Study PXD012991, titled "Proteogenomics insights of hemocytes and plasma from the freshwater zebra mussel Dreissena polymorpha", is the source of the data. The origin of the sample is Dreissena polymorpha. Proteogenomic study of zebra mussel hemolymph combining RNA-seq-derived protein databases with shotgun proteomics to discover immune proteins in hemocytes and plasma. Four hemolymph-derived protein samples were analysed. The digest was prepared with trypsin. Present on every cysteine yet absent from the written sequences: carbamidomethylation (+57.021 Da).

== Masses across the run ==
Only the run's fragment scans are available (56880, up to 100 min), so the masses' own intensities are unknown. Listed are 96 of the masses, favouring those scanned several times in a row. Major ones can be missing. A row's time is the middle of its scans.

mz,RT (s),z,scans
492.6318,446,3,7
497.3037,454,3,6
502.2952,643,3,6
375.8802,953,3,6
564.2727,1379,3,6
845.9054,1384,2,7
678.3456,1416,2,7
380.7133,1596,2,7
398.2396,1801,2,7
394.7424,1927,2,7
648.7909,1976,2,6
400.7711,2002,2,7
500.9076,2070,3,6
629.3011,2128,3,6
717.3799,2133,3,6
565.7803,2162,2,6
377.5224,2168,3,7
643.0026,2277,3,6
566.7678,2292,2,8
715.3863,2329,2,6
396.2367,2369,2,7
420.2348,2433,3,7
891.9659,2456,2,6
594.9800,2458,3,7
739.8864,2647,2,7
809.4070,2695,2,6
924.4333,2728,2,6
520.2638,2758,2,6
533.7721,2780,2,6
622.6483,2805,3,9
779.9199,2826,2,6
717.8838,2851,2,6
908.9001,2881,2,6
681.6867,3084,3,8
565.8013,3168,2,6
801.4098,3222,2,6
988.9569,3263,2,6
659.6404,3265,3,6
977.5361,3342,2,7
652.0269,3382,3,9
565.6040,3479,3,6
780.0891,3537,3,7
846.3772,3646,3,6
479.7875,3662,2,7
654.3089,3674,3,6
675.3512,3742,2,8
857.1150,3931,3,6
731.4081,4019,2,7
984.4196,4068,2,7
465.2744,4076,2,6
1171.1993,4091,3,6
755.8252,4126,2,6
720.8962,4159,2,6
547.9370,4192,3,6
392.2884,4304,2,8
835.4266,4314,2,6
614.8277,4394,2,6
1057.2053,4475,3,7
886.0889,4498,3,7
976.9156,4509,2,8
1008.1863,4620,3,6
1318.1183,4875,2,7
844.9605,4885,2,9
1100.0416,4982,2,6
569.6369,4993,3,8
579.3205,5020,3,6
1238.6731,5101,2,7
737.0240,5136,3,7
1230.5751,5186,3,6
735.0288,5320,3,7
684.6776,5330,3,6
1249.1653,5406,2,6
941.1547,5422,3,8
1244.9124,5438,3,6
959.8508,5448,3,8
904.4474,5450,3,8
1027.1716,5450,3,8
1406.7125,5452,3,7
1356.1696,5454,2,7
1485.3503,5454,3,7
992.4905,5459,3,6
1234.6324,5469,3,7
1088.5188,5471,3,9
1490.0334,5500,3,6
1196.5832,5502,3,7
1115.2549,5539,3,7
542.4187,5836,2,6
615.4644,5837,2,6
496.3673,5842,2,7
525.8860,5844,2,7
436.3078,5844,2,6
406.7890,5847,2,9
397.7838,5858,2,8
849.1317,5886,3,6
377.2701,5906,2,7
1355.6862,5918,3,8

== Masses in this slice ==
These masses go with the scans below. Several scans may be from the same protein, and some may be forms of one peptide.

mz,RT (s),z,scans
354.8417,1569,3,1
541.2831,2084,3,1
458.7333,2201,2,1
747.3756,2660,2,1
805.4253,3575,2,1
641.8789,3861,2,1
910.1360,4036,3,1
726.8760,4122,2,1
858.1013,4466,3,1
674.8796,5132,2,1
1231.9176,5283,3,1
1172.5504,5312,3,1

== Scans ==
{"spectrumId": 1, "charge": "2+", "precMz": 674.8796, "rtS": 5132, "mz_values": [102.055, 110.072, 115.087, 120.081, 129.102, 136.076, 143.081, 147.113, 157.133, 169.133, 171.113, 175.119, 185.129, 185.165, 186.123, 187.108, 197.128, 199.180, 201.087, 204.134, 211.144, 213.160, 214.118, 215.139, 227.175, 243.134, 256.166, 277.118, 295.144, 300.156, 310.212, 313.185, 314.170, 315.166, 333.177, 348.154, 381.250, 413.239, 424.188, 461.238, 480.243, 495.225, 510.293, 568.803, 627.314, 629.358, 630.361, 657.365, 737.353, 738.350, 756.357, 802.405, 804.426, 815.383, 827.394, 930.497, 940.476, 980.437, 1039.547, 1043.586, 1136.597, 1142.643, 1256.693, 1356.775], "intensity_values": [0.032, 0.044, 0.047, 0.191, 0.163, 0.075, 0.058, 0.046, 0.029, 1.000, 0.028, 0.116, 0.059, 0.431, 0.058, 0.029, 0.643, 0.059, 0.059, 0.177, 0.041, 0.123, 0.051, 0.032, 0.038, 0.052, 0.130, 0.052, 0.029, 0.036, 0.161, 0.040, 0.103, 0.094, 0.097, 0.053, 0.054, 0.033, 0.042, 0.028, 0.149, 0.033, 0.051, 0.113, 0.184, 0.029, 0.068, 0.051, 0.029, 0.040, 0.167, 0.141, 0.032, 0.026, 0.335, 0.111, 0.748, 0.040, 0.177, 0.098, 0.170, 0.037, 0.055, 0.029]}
Top candidate: LVPVLAEFFEGK
Confidence in the match: 99%
Source protein: Uncharacterized protein (DPMN_185264, A0A9D4DKM4)
Fragment matches: 102.055 [imm(E)], 120.081 [imm(F)], 129.102 [y1-H2O], 147.113 [y1], 157.133 [internal LA-CO], 169.133 [internal VP-CO], 185.129 [internal LA], 185.165 [a2], 186.123 [y2-H2O], 187.108 [y2-NH3], 197.128 [internal VP], 201.087 [internal AE], 204.134 [y2], 213.160 [b2], 277.118 [internal EF], 295.144 [internal FF], 310.212 [b3], 314.170 [internal LAE], 315.166 [y3-H2O], 333.177 [y3], 348.154 [internal AEF], 381.250 [internal PVLA], 413.239 [internal VLAE], 424.188 [internal EFF], 461.238 [internal LAEF], 480.243 [y4], 495.225 [internal AEFF], 510.293 [internal PVLAE], 568.803 [y10(2+)], 627.314 [y5], 657.365 [internal PVLAEF], 738.350 [y6-H2O], 756.357 [y6], 827.394 [y7], 940.476 [y8], 1039.547 [y9], 1136.597 [y10]
Probable co-eluting peptide: AALLEAVVNVIKGDNLLDR [z=3] - 143.081 [b2], 175.119 [y1], 256.166 [b3], 630.361 [y5], 802.405 [y7], 930.497 [y8], 1043.586 [y9], 1256.693 [y11]

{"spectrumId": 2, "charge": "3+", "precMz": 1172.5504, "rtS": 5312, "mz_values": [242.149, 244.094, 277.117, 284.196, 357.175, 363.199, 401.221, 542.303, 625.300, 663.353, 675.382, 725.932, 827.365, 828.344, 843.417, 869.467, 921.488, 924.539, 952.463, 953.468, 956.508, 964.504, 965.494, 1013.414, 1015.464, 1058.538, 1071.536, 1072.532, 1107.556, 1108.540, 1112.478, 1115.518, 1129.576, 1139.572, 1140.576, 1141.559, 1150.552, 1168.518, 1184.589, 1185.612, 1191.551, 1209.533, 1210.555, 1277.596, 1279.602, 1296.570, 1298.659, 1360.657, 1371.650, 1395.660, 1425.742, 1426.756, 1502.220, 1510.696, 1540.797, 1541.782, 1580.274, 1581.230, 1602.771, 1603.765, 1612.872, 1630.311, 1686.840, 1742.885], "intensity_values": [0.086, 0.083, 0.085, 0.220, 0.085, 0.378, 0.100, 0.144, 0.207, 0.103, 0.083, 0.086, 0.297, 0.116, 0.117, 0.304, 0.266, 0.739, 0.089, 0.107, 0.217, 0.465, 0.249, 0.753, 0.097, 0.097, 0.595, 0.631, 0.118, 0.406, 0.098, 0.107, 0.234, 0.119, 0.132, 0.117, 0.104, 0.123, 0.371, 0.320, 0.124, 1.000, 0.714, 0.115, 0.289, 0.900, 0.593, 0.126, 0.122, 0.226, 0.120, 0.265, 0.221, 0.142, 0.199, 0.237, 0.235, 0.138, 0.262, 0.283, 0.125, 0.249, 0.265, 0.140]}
Top candidate: DSIREELLDLLQDYNADNVSPVGESDFDSTR with an M+3 precursor
Confidence in the match: 60%
Alternatives: DSIREELLDLLQDYN[+0.9840]ADNVSPVGESDFDSTR with an M+2 precursor (confidence 10%); DSIREELLDLLQDYNADN[+0.9840]VSPVGESDFDSTR with an M+2 precursor (confidence 10%); DSIREELLDLLQ[+0.9840]DYNADNVSPVGESDFDSTR with an M+2 precursor (confidence 5%)
Either deamidation, or the instrument picked a heavier isotope.
Source protein: Uncharacterized protein (DPMN_119683, A0A9D4GQC8)
Fragment matches (best match): 357.175 [internal LQD], 363.199 [y3], 625.300 [y5], 827.365 [y7], 843.417 [b7], 956.508 [b8], 1013.414 [y9], 1071.536 [b9], 1072.532 [b9 13C], 1112.478 [y10], 1191.551 [y11-H2O], 1209.533 [y11], 1296.570 [y12], 1395.660 [y13], 1425.742 [b12], 1426.756 [b12 13C], 1540.797 [b13], 1686.840 [b14-NH3]

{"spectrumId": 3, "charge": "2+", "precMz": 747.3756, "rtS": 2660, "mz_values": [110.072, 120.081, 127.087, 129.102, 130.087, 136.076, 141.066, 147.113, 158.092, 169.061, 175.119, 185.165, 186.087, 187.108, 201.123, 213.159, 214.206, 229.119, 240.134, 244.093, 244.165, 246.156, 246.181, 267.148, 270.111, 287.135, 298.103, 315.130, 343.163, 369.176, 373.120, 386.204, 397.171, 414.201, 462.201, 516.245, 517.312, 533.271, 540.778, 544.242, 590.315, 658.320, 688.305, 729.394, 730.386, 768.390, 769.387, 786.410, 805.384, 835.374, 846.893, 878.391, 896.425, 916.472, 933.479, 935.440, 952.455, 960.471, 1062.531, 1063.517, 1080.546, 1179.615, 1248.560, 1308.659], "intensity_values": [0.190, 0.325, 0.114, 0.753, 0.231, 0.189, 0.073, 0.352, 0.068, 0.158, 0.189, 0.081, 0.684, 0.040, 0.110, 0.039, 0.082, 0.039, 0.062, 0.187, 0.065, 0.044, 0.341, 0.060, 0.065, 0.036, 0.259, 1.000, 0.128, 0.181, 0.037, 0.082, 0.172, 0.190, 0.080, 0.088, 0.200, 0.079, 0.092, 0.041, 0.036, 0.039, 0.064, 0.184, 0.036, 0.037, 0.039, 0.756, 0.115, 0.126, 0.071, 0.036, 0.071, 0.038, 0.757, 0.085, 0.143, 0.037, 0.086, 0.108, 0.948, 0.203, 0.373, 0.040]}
Top candidate: ANEVFFGPDRDVK
Confidence in the match: 99%
Source protein: Uncharacterized protein (DPMN_044579, A0A9D4HYY8)
Fragment matches: 120.081 [imm(F)], 129.102 [y1-H2O], 130.087 [y1-NH3], 147.113 [y1], 158.092 [a2], 169.061 [b2-NH3], 186.087 [b2], 201.123 [internal EV-CO], 229.119 [internal EV], 244.093 [internal NE], 246.181 [y2], 270.111 [internal GPD], 287.135 [a3], 298.103 [b3-NH3], 315.130 [b3], 343.163 [internal NEV], 386.204 [a4], 397.171 [b4-NH3], 414.201 [b4], 517.312 [y4], 540.778 [y9(2+)], 544.242 [b5-NH3], 590.315 [y10(2+)], 729.394 [y6], 769.387 [y7-NH3], 786.410 [y7], 933.479 [y8], 1062.531 [y9-H2O], 1063.517 [y9-NH3], 1080.546 [y9], 1179.615 [y10], 1248.560 [b11], 1308.659 [y11]

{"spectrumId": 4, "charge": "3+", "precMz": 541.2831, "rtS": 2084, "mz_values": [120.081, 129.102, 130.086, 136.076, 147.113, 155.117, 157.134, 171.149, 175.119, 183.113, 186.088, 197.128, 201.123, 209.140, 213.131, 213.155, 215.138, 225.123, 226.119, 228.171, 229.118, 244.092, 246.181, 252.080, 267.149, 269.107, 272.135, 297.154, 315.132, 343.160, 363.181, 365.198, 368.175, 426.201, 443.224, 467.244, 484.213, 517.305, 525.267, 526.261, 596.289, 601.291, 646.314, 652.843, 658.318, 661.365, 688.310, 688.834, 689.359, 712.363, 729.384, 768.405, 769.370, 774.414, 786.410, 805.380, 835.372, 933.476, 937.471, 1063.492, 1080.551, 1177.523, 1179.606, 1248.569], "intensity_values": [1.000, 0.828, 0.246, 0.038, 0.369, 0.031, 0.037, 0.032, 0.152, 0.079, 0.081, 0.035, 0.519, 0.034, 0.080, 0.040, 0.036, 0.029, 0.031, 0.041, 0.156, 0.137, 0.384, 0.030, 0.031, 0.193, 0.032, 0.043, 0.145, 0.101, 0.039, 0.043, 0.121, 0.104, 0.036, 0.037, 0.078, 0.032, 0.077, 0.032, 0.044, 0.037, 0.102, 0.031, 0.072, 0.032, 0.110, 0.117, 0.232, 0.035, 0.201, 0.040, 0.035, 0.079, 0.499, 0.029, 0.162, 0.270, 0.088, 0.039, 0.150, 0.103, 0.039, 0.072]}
Against scan 3, this peptide measures about 128.09 Da heavier. The peaks in common include scan 3's y1, y2, y4, y6, y7, y8, y9 and y10. Moved by the same mass: scan 3's b3 to 443.224 (b4 here).
Top candidate: KANEVFFGPDRDVK
Confidence in the match: 99%
Source protein: Uncharacterized protein (DPMN_044579, A0A9D4HYY8)
Fragment matches: 120.081 [imm(F)], 129.102 [y1-H2O], 130.086 [y1-NH3], 147.113 [y1], 183.113 [b2-NH3], 186.088 [internal AN], 201.123 [internal EV-CO], 228.171 [y2-H2O], 229.118 [internal EV], 244.092 [internal NE], 246.181 [y2], 272.135 [internal DR], 297.154 [b3-NH3], 315.132 [internal ANE], 343.160 [internal NEV], 365.198 [y6(2+)], 426.201 [b4-NH3], 443.224 [b4], 467.244 [y8(2+)], 484.213 [internal PDRD], 517.305 [y4], 525.267 [b5-NH3], 646.314 [y11-NH3(2+)], 661.365 [a6], 688.834 [b12(2+)], 689.359 [b6], 712.363 [y6-NH3], 729.384 [y6], 768.405 [y7-H2O], 786.410 [y7], 933.476 [y8], 1080.551 [y9], 1179.606 [y10]

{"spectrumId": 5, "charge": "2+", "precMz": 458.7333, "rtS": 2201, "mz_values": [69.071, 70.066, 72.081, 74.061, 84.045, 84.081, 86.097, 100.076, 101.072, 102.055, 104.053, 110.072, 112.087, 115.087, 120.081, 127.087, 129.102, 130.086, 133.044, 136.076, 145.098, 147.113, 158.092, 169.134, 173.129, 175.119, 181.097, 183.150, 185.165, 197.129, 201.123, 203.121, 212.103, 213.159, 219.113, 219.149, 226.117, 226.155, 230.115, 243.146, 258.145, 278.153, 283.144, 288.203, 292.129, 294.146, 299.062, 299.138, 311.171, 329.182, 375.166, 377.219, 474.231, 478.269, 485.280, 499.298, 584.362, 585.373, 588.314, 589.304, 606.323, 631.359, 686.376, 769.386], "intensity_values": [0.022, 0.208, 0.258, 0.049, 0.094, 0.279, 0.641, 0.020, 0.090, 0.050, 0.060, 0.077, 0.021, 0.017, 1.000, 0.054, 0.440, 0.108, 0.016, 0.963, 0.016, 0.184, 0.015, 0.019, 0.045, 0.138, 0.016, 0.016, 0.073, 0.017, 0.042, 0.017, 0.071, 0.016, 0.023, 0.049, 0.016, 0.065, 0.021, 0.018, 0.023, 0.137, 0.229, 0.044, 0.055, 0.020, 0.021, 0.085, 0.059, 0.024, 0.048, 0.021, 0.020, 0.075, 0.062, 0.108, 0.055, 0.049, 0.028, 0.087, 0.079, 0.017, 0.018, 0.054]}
Top candidate: FYQTVMK
Confidence in the match: 99%
Source protein: DRBM domain-containing protein (DPMN_064715, A0A9D4CCQ2)
Fragment matches: 72.081 [imm(V)], 74.061 [imm(T)], 84.045 [imm(Q-NH3)], 84.081 [imm(K-NH3)], 101.072 [imm(Q)], 104.053 [imm(M)], 120.081 [imm(F)], 129.102 [y1-H2O], 130.086 [y1-NH3], 136.076 [imm(Y)], 147.113 [y1], 173.129 [internal TV-CO], 201.123 [internal TV], 212.103 [internal QT-H2O], 230.115 [internal QT], 278.153 [y2], 283.144 [a2], 292.129 [internal YQ], 311.171 [internal QTV-H2O], 329.182 [internal QTV], 377.219 [y3], 478.269 [y4], 588.314 [y5-H2O], 589.304 [y5-NH3], 606.323 [y5], 769.386 [y6]

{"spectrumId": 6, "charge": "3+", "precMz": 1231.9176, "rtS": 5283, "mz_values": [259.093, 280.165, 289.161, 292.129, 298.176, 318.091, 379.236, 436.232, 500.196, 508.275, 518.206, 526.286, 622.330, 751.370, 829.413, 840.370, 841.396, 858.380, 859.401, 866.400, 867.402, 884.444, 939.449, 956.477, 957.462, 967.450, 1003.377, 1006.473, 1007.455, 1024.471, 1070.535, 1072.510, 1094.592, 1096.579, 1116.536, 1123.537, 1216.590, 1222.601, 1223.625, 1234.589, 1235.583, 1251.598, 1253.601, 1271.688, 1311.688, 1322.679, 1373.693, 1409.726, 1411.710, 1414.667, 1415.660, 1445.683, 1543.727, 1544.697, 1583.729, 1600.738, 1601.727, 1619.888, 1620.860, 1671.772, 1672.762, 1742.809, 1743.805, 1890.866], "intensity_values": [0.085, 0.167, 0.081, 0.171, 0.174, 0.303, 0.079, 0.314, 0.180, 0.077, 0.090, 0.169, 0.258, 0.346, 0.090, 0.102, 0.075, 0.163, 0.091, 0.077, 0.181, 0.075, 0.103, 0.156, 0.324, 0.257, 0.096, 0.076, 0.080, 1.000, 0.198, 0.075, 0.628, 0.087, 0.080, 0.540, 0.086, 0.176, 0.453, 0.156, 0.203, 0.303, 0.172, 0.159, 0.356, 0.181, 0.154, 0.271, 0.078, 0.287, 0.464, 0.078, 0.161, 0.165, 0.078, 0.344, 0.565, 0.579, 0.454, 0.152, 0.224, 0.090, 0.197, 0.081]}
Top candidate: ELVEDGGSAVIEEEEEEDIPLSVEPLMASYTALK with an M+2 precursor
Confidence in the match: 90%
Source protein: DRBM domain-containing protein (DPMN_064715, A0A9D4CCQ2)
Fragment matches: 298.176 [y5(2+)], 526.286 [internal PLSVE], 840.370 [b9-H2O], 858.380 [b9], 884.444 [y8], 939.449 [b10-H2O], 957.462 [b10], 1070.535 [b11], 1094.592 [y10], 1223.625 [y11], 1322.679 [y12], 1409.726 [y13], 1619.888 [y15]

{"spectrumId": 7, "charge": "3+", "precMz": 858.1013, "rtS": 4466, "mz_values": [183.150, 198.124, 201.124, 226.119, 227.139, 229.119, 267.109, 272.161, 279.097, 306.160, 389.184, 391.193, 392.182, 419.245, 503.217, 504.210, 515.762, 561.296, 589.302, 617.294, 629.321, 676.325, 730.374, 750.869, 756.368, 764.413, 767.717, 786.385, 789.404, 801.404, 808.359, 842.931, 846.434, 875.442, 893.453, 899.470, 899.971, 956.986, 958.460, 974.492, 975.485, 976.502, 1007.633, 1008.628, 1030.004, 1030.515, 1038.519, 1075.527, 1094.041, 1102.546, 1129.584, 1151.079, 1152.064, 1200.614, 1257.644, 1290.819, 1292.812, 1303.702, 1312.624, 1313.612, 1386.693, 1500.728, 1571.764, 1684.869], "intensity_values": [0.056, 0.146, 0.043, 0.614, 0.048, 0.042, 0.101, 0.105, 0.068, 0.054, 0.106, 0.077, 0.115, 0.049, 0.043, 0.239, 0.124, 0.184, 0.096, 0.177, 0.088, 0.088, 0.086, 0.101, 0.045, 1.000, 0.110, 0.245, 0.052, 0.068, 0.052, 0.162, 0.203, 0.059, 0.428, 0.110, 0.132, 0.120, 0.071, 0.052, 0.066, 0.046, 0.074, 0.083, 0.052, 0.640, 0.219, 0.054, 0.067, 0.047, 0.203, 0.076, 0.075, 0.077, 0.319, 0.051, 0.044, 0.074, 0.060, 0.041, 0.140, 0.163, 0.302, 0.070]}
Top candidate: GITPQYDLIANEGAVHEPTFIMR
Confidence in the match: 99%
Source protein: DRBM domain-containing protein (DPMN_064715, A0A9D4CCQ2)
Fragment matches: 198.124 [internal PQ-CO], 201.124 [internal DL-CO], 226.119 [internal PQ], 229.119 [internal DL], 267.109 [internal HE], 272.161 [b3], 279.097 [internal YD], 306.160 [y2], 389.184 [internal PQY], 392.182 [internal YDL], 419.245 [y3], 504.210 [internal PQYD], 515.762 [y8(2+)], 617.294 [internal PQYDL], 629.321 [y11(2+)], 730.374 [internal PQYDLI], 750.869 [y13(2+)], 764.413 [y6], 767.717 [y20(3+)], 786.385 [y14(2+)], 801.404 [y21(3+)], 842.931 [y15(2+)], 875.442 [y7-H2O], 893.453 [y7], 899.470 [y16(2+)], 899.971 [y16(2+) 13C], 956.986 [y17(2+)], 1030.004 [y18-NH3(2+)], 1030.515 [y8], 1038.519 [y18(2+)], 1094.041 [y19-NH3(2+)], 1102.546 [y19(2+)], 1129.584 [y9], 1151.079 [y20(2+)], 1200.614 [y10], 1257.644 [y11], 1386.693 [y12], 1500.728 [y13], 1571.764 [y14]

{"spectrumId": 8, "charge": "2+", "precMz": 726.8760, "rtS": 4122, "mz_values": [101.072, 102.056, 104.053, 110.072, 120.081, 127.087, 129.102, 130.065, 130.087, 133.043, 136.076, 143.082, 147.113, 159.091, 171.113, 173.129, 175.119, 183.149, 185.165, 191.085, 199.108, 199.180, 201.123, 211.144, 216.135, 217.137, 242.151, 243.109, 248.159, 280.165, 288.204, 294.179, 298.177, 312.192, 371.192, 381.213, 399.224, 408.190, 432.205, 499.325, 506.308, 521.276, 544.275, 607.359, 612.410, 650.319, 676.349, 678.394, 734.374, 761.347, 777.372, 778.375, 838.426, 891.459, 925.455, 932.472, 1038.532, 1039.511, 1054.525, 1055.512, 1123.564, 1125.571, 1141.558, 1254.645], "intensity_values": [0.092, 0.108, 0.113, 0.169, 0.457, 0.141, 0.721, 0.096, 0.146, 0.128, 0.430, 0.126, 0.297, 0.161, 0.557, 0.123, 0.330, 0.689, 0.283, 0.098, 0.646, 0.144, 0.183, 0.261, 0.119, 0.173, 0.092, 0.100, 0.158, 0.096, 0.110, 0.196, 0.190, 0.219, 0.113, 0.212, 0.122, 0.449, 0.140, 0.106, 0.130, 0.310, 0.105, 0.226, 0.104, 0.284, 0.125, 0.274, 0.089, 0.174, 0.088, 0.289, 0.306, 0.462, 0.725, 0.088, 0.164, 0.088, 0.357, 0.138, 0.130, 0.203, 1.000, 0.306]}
Top candidate: TPISYLQELCTK
Confidence in the match: 99%
Source protein: DRBM domain-containing protein (DPMN_064715, A0A9D4CCQ2)
Fragment matches: 101.072 [imm(Q)], 102.056 [imm(E)], 129.102 [y1-H2O], 130.087 [y1-NH3], 133.043 [imm(C(cam))], 136.076 [imm(Y)], 147.113 [y1], 171.113 [a2], 173.129 [internal IS-CO], 183.149 [internal PI-CO], 199.108 [b2], 201.123 [internal IS], 211.144 [internal PI], 242.151 [internal LQ], 248.159 [y2], 280.165 [internal PIS-H2O], 294.179 [b3-H2O], 298.177 [internal PIS], 312.192 [b3], 371.192 [internal LQE], 381.213 [b4-H2O], 399.224 [b4], 408.190 [y3], 521.276 [y4], 544.275 [b5-H2O], 650.319 [y5], 676.349 [y11(2+)], 761.347 [y6-NH3], 778.375 [y6], 891.459 [y7], 932.472 [b8], 1054.525 [y8], 1141.558 [y9], 1254.645 [y10]

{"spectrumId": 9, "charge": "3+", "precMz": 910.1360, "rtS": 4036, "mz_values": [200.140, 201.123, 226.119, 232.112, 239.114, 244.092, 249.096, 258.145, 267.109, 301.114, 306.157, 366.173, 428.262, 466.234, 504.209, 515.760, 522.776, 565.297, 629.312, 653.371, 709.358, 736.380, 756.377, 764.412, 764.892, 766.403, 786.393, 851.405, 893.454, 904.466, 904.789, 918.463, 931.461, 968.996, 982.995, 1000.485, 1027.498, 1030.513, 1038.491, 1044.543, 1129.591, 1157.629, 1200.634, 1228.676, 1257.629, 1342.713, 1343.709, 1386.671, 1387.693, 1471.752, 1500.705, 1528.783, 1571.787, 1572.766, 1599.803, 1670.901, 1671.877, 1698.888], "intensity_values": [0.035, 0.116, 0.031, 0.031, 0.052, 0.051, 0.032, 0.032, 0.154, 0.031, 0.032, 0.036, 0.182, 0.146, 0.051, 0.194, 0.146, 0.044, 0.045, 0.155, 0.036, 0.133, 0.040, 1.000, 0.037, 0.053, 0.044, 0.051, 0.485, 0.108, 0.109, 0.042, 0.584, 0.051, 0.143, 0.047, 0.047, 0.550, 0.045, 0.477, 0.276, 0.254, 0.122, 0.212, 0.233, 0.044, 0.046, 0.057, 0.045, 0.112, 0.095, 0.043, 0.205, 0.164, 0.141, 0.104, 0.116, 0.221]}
Against scan 7, this peptide measures about 156.10 Da heavier. The peaks in common include scan 7's y9, y10, y11, y11(2+), y12, y13, y14 and y14(2+). Shifted by that mass: scan 7's b3 to 428.262 (b4 here).
Top candidate: RGITPQYDLIANEGAVHEPTFIMR
Confidence in the match: 99%
Source protein: DRBM domain-containing protein (DPMN_064715, A0A9D4CCQ2)
Fragment matches: 226.119 [internal PQ], 239.114 [internal HE-CO], 244.092 [internal NE], 249.096 [internal HE-H2O], 267.109 [internal HE], 301.114 [internal NEG], 306.157 [y2], 428.262 [b4], 466.234 [b8(2+)], 504.209 [internal PQYD], 515.760 [y8(2+)], 522.776 [b9(2+)], 565.297 [y9(2+)], 629.312 [y11(2+)], 653.371 [b6], 736.380 [b13(2+)], 756.377 [b14-NH3(2+)], 764.412 [y6], 764.892 [b14(2+)], 786.393 [y14(2+)], 893.454 [y7], 904.466 [precursor-NH3(3+)], 918.463 [b17(2+)], 931.461 [b8], 982.995 [b18(2+)], 1030.513 [y8], 1044.543 [b9], 1129.591 [y9], 1157.629 [b10], 1200.634 [y10], 1228.676 [b11], 1257.629 [y11], 1342.713 [b12], 1343.709 [b12 13C], 1386.671 [y12], 1471.752 [b13], 1500.705 [y13], 1528.783 [b14], 1571.787 [y14], 1599.803 [b15], 1698.888 [b16]

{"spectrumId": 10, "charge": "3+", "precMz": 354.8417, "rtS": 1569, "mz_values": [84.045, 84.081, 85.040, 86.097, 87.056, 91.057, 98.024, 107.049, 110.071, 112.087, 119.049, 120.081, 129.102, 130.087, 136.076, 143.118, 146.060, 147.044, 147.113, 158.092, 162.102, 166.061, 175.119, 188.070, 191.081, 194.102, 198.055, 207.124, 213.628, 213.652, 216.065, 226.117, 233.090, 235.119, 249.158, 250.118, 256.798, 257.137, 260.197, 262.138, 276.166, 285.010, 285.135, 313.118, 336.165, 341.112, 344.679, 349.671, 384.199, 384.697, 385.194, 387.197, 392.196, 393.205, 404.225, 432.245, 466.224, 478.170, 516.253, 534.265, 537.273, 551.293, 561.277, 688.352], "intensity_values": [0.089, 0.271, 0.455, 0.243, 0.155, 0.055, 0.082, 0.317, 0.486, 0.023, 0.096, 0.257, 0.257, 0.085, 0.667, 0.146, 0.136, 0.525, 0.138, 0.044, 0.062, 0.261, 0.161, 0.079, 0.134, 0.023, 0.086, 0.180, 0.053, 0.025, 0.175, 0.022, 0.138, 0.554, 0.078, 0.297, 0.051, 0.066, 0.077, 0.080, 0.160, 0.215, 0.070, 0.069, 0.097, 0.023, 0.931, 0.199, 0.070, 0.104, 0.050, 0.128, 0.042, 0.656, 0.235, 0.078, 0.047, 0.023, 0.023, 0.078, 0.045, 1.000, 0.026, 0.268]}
Top candidate: NYPHFQTR
Confidence in the match: 99%
Source protein: Uncharacterized protein (DPMN_044579, A0A9D4HYY8)
Fragment matches: 84.045 [imm(Q-NH3)], 87.056 [a1], 110.071 [imm(H)], 112.087 [imm(R-NH3)], 120.081 [imm(F)], 136.076 [imm(Y)], 158.092 [y1-NH3], 175.119 [y1], 194.102 [y3-NH3(2+)], 207.124 [internal PH-CO], 235.119 [internal PH], 250.118 [a2], 257.137 [internal HF-CO], 276.166 [y2], 285.135 [internal HF], 336.165 [y5-NH3(2+)], 344.679 [y5(2+)], 384.199 [y6-H2O(2+)], 387.197 [y3-NH3], 393.205 [y6(2+)], 404.225 [y3], 466.224 [y7-NH3(2+)], 534.265 [y4-NH3], 551.293 [y4], 688.352 [y5]

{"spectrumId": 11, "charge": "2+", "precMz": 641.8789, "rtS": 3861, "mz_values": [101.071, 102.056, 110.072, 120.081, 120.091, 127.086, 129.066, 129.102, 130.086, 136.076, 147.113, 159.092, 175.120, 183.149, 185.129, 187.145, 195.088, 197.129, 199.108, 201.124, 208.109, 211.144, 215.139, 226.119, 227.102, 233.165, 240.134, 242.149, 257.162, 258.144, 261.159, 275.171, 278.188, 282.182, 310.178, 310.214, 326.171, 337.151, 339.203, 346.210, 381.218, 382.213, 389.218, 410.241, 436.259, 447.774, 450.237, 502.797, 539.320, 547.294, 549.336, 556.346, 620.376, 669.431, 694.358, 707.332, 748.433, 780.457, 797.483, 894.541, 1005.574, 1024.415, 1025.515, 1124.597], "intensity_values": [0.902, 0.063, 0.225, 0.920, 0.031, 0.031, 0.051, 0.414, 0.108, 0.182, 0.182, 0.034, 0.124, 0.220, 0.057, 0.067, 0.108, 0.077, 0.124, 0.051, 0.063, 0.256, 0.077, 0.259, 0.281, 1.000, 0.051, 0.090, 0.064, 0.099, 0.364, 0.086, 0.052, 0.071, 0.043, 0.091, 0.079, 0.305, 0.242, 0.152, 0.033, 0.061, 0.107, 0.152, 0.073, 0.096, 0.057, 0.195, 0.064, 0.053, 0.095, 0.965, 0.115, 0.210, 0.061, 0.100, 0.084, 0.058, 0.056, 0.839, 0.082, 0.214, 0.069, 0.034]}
Top candidate: FLQPQLPLAQK
Confidence in the match: 99%
Source protein: Uncharacterized protein (DPMN_044579, A0A9D4HYY8)
Fragment matches: 101.071 [imm(Q)], 120.081 [imm(F)], 129.102 [y1-H2O], 130.086 [y1-NH3], 147.113 [y1], 183.149 [internal LP-CO], 185.129 [internal LA], 211.144 [internal LP], 226.119 [internal QP], 233.165 [a2], 242.149 [internal LQ], 257.162 [y2-H2O], 258.144 [y2-NH3], 261.159 [b2], 275.171 [y2], 282.182 [internal PLA], 339.203 [internal LQP], 346.210 [y3], 389.218 [b3], 410.241 [internal PLAQ], 436.259 [internal PQLP], 447.774 [y8(2+)], 539.320 [y5-NH3], 549.336 [internal PQLPL], 556.346 [y5], 620.376 [internal PQLPLA], 669.431 [y6], 780.457 [y7-NH3], 797.483 [y7], 894.541 [y8], 1005.574 [y9-NH3]

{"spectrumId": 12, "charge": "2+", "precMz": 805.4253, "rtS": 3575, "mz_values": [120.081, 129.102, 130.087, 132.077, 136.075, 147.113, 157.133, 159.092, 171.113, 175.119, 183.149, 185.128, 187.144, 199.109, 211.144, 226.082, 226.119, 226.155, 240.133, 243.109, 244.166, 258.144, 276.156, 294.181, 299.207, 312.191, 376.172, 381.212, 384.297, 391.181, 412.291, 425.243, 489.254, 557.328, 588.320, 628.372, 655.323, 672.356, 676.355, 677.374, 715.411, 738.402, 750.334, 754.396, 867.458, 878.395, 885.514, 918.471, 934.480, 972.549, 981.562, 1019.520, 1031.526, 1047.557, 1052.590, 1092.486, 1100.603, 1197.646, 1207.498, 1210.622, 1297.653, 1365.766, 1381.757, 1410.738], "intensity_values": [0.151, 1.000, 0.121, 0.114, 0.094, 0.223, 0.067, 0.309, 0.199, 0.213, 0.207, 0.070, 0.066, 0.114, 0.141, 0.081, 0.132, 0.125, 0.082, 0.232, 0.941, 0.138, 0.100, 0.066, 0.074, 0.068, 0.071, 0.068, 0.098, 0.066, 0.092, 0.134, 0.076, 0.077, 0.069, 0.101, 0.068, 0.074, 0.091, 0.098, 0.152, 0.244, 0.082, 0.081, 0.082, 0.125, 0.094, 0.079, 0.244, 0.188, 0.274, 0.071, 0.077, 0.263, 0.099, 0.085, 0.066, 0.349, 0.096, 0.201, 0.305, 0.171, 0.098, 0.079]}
Top candidate: TPISYLQELCTKR with an M+1 precursor
Confidence in the match: 99%
Source protein: DRBM domain-containing protein (DPMN_064715, A0A9D4CCQ2)
Fragment matches: 136.075 [imm(Y)], 171.113 [a2], 175.119 [y1], 199.109 [b2], 294.181 [b3-H2O], 312.191 [b3], 381.212 [b4-H2O], 677.374 [y5], 754.396 [y12(2+)], 934.480 [y7], 1047.557 [y8], 1210.622 [y9], 1297.653 [y10], 1410.738 [y11]

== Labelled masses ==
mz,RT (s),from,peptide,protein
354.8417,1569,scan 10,NYPHFQTR,Uncharacterized protein (A0A9D4HYY8)
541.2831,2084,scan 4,KANEVFFGPDRDVK,Uncharacterized protein (A0A9D4HYY8)
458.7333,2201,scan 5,FYQTVMK,DRBM domain-containing protein (A0A9D4CCQ2)
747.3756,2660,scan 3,ANEVFFGPDRDVK,Uncharacterized protein (A0A9D4HYY8)
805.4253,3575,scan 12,TPISYLQELCTKR with an M+1 precursor,DRBM domain-containing protein (A0A9D4CCQ2)
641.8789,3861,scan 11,FLQPQLPLAQK,Uncharacterized protein (A0A9D4HYY8)
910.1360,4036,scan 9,RGITPQYDLIANEGAVHEPTFIMR,DRBM domain-containing protein (A0A9D4CCQ2)
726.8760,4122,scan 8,TPISYLQELCTK,DRBM domain-containing protein (A0A9D4CCQ2)
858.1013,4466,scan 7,GITPQYDLIANEGAVHEPTFIMR,DRBM domain-containing protein (A0A9D4CCQ2)
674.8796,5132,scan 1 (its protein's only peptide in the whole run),LVPVLAEFFEGK,Uncharacterized protein (A0A9D4DKM4) (rests on one peptide)
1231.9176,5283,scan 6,ELVEDGGSAVIEEEEEEDIPLSVEPLMASYTALK with an M+2 precursor,DRBM domain-containing protein (A0A9D4CCQ2)
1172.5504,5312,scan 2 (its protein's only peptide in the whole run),DSIREELLDLLQDYNADNVSPVGESDFDSTR with an M+3 precursor (uncertain),Uncharacterized protein (A0A9D4GQC8) (rests on one peptide)

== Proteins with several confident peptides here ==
- Scans 3, 4, 10 and 11: 4 peptides of Uncharacterized protein (DPMN_044579, A0A9D4HYY8). These scans cover residues 51-61 and 67-88 of its 169 residues.
- Scans 5, 6, 7, 8, 9 and 12: 6 peptides of DRBM domain-containing protein (DPMN_064715, A0A9D4CCQ2). These scans cover residues 9-44, 172-205 and 225-231 of its 323 residues.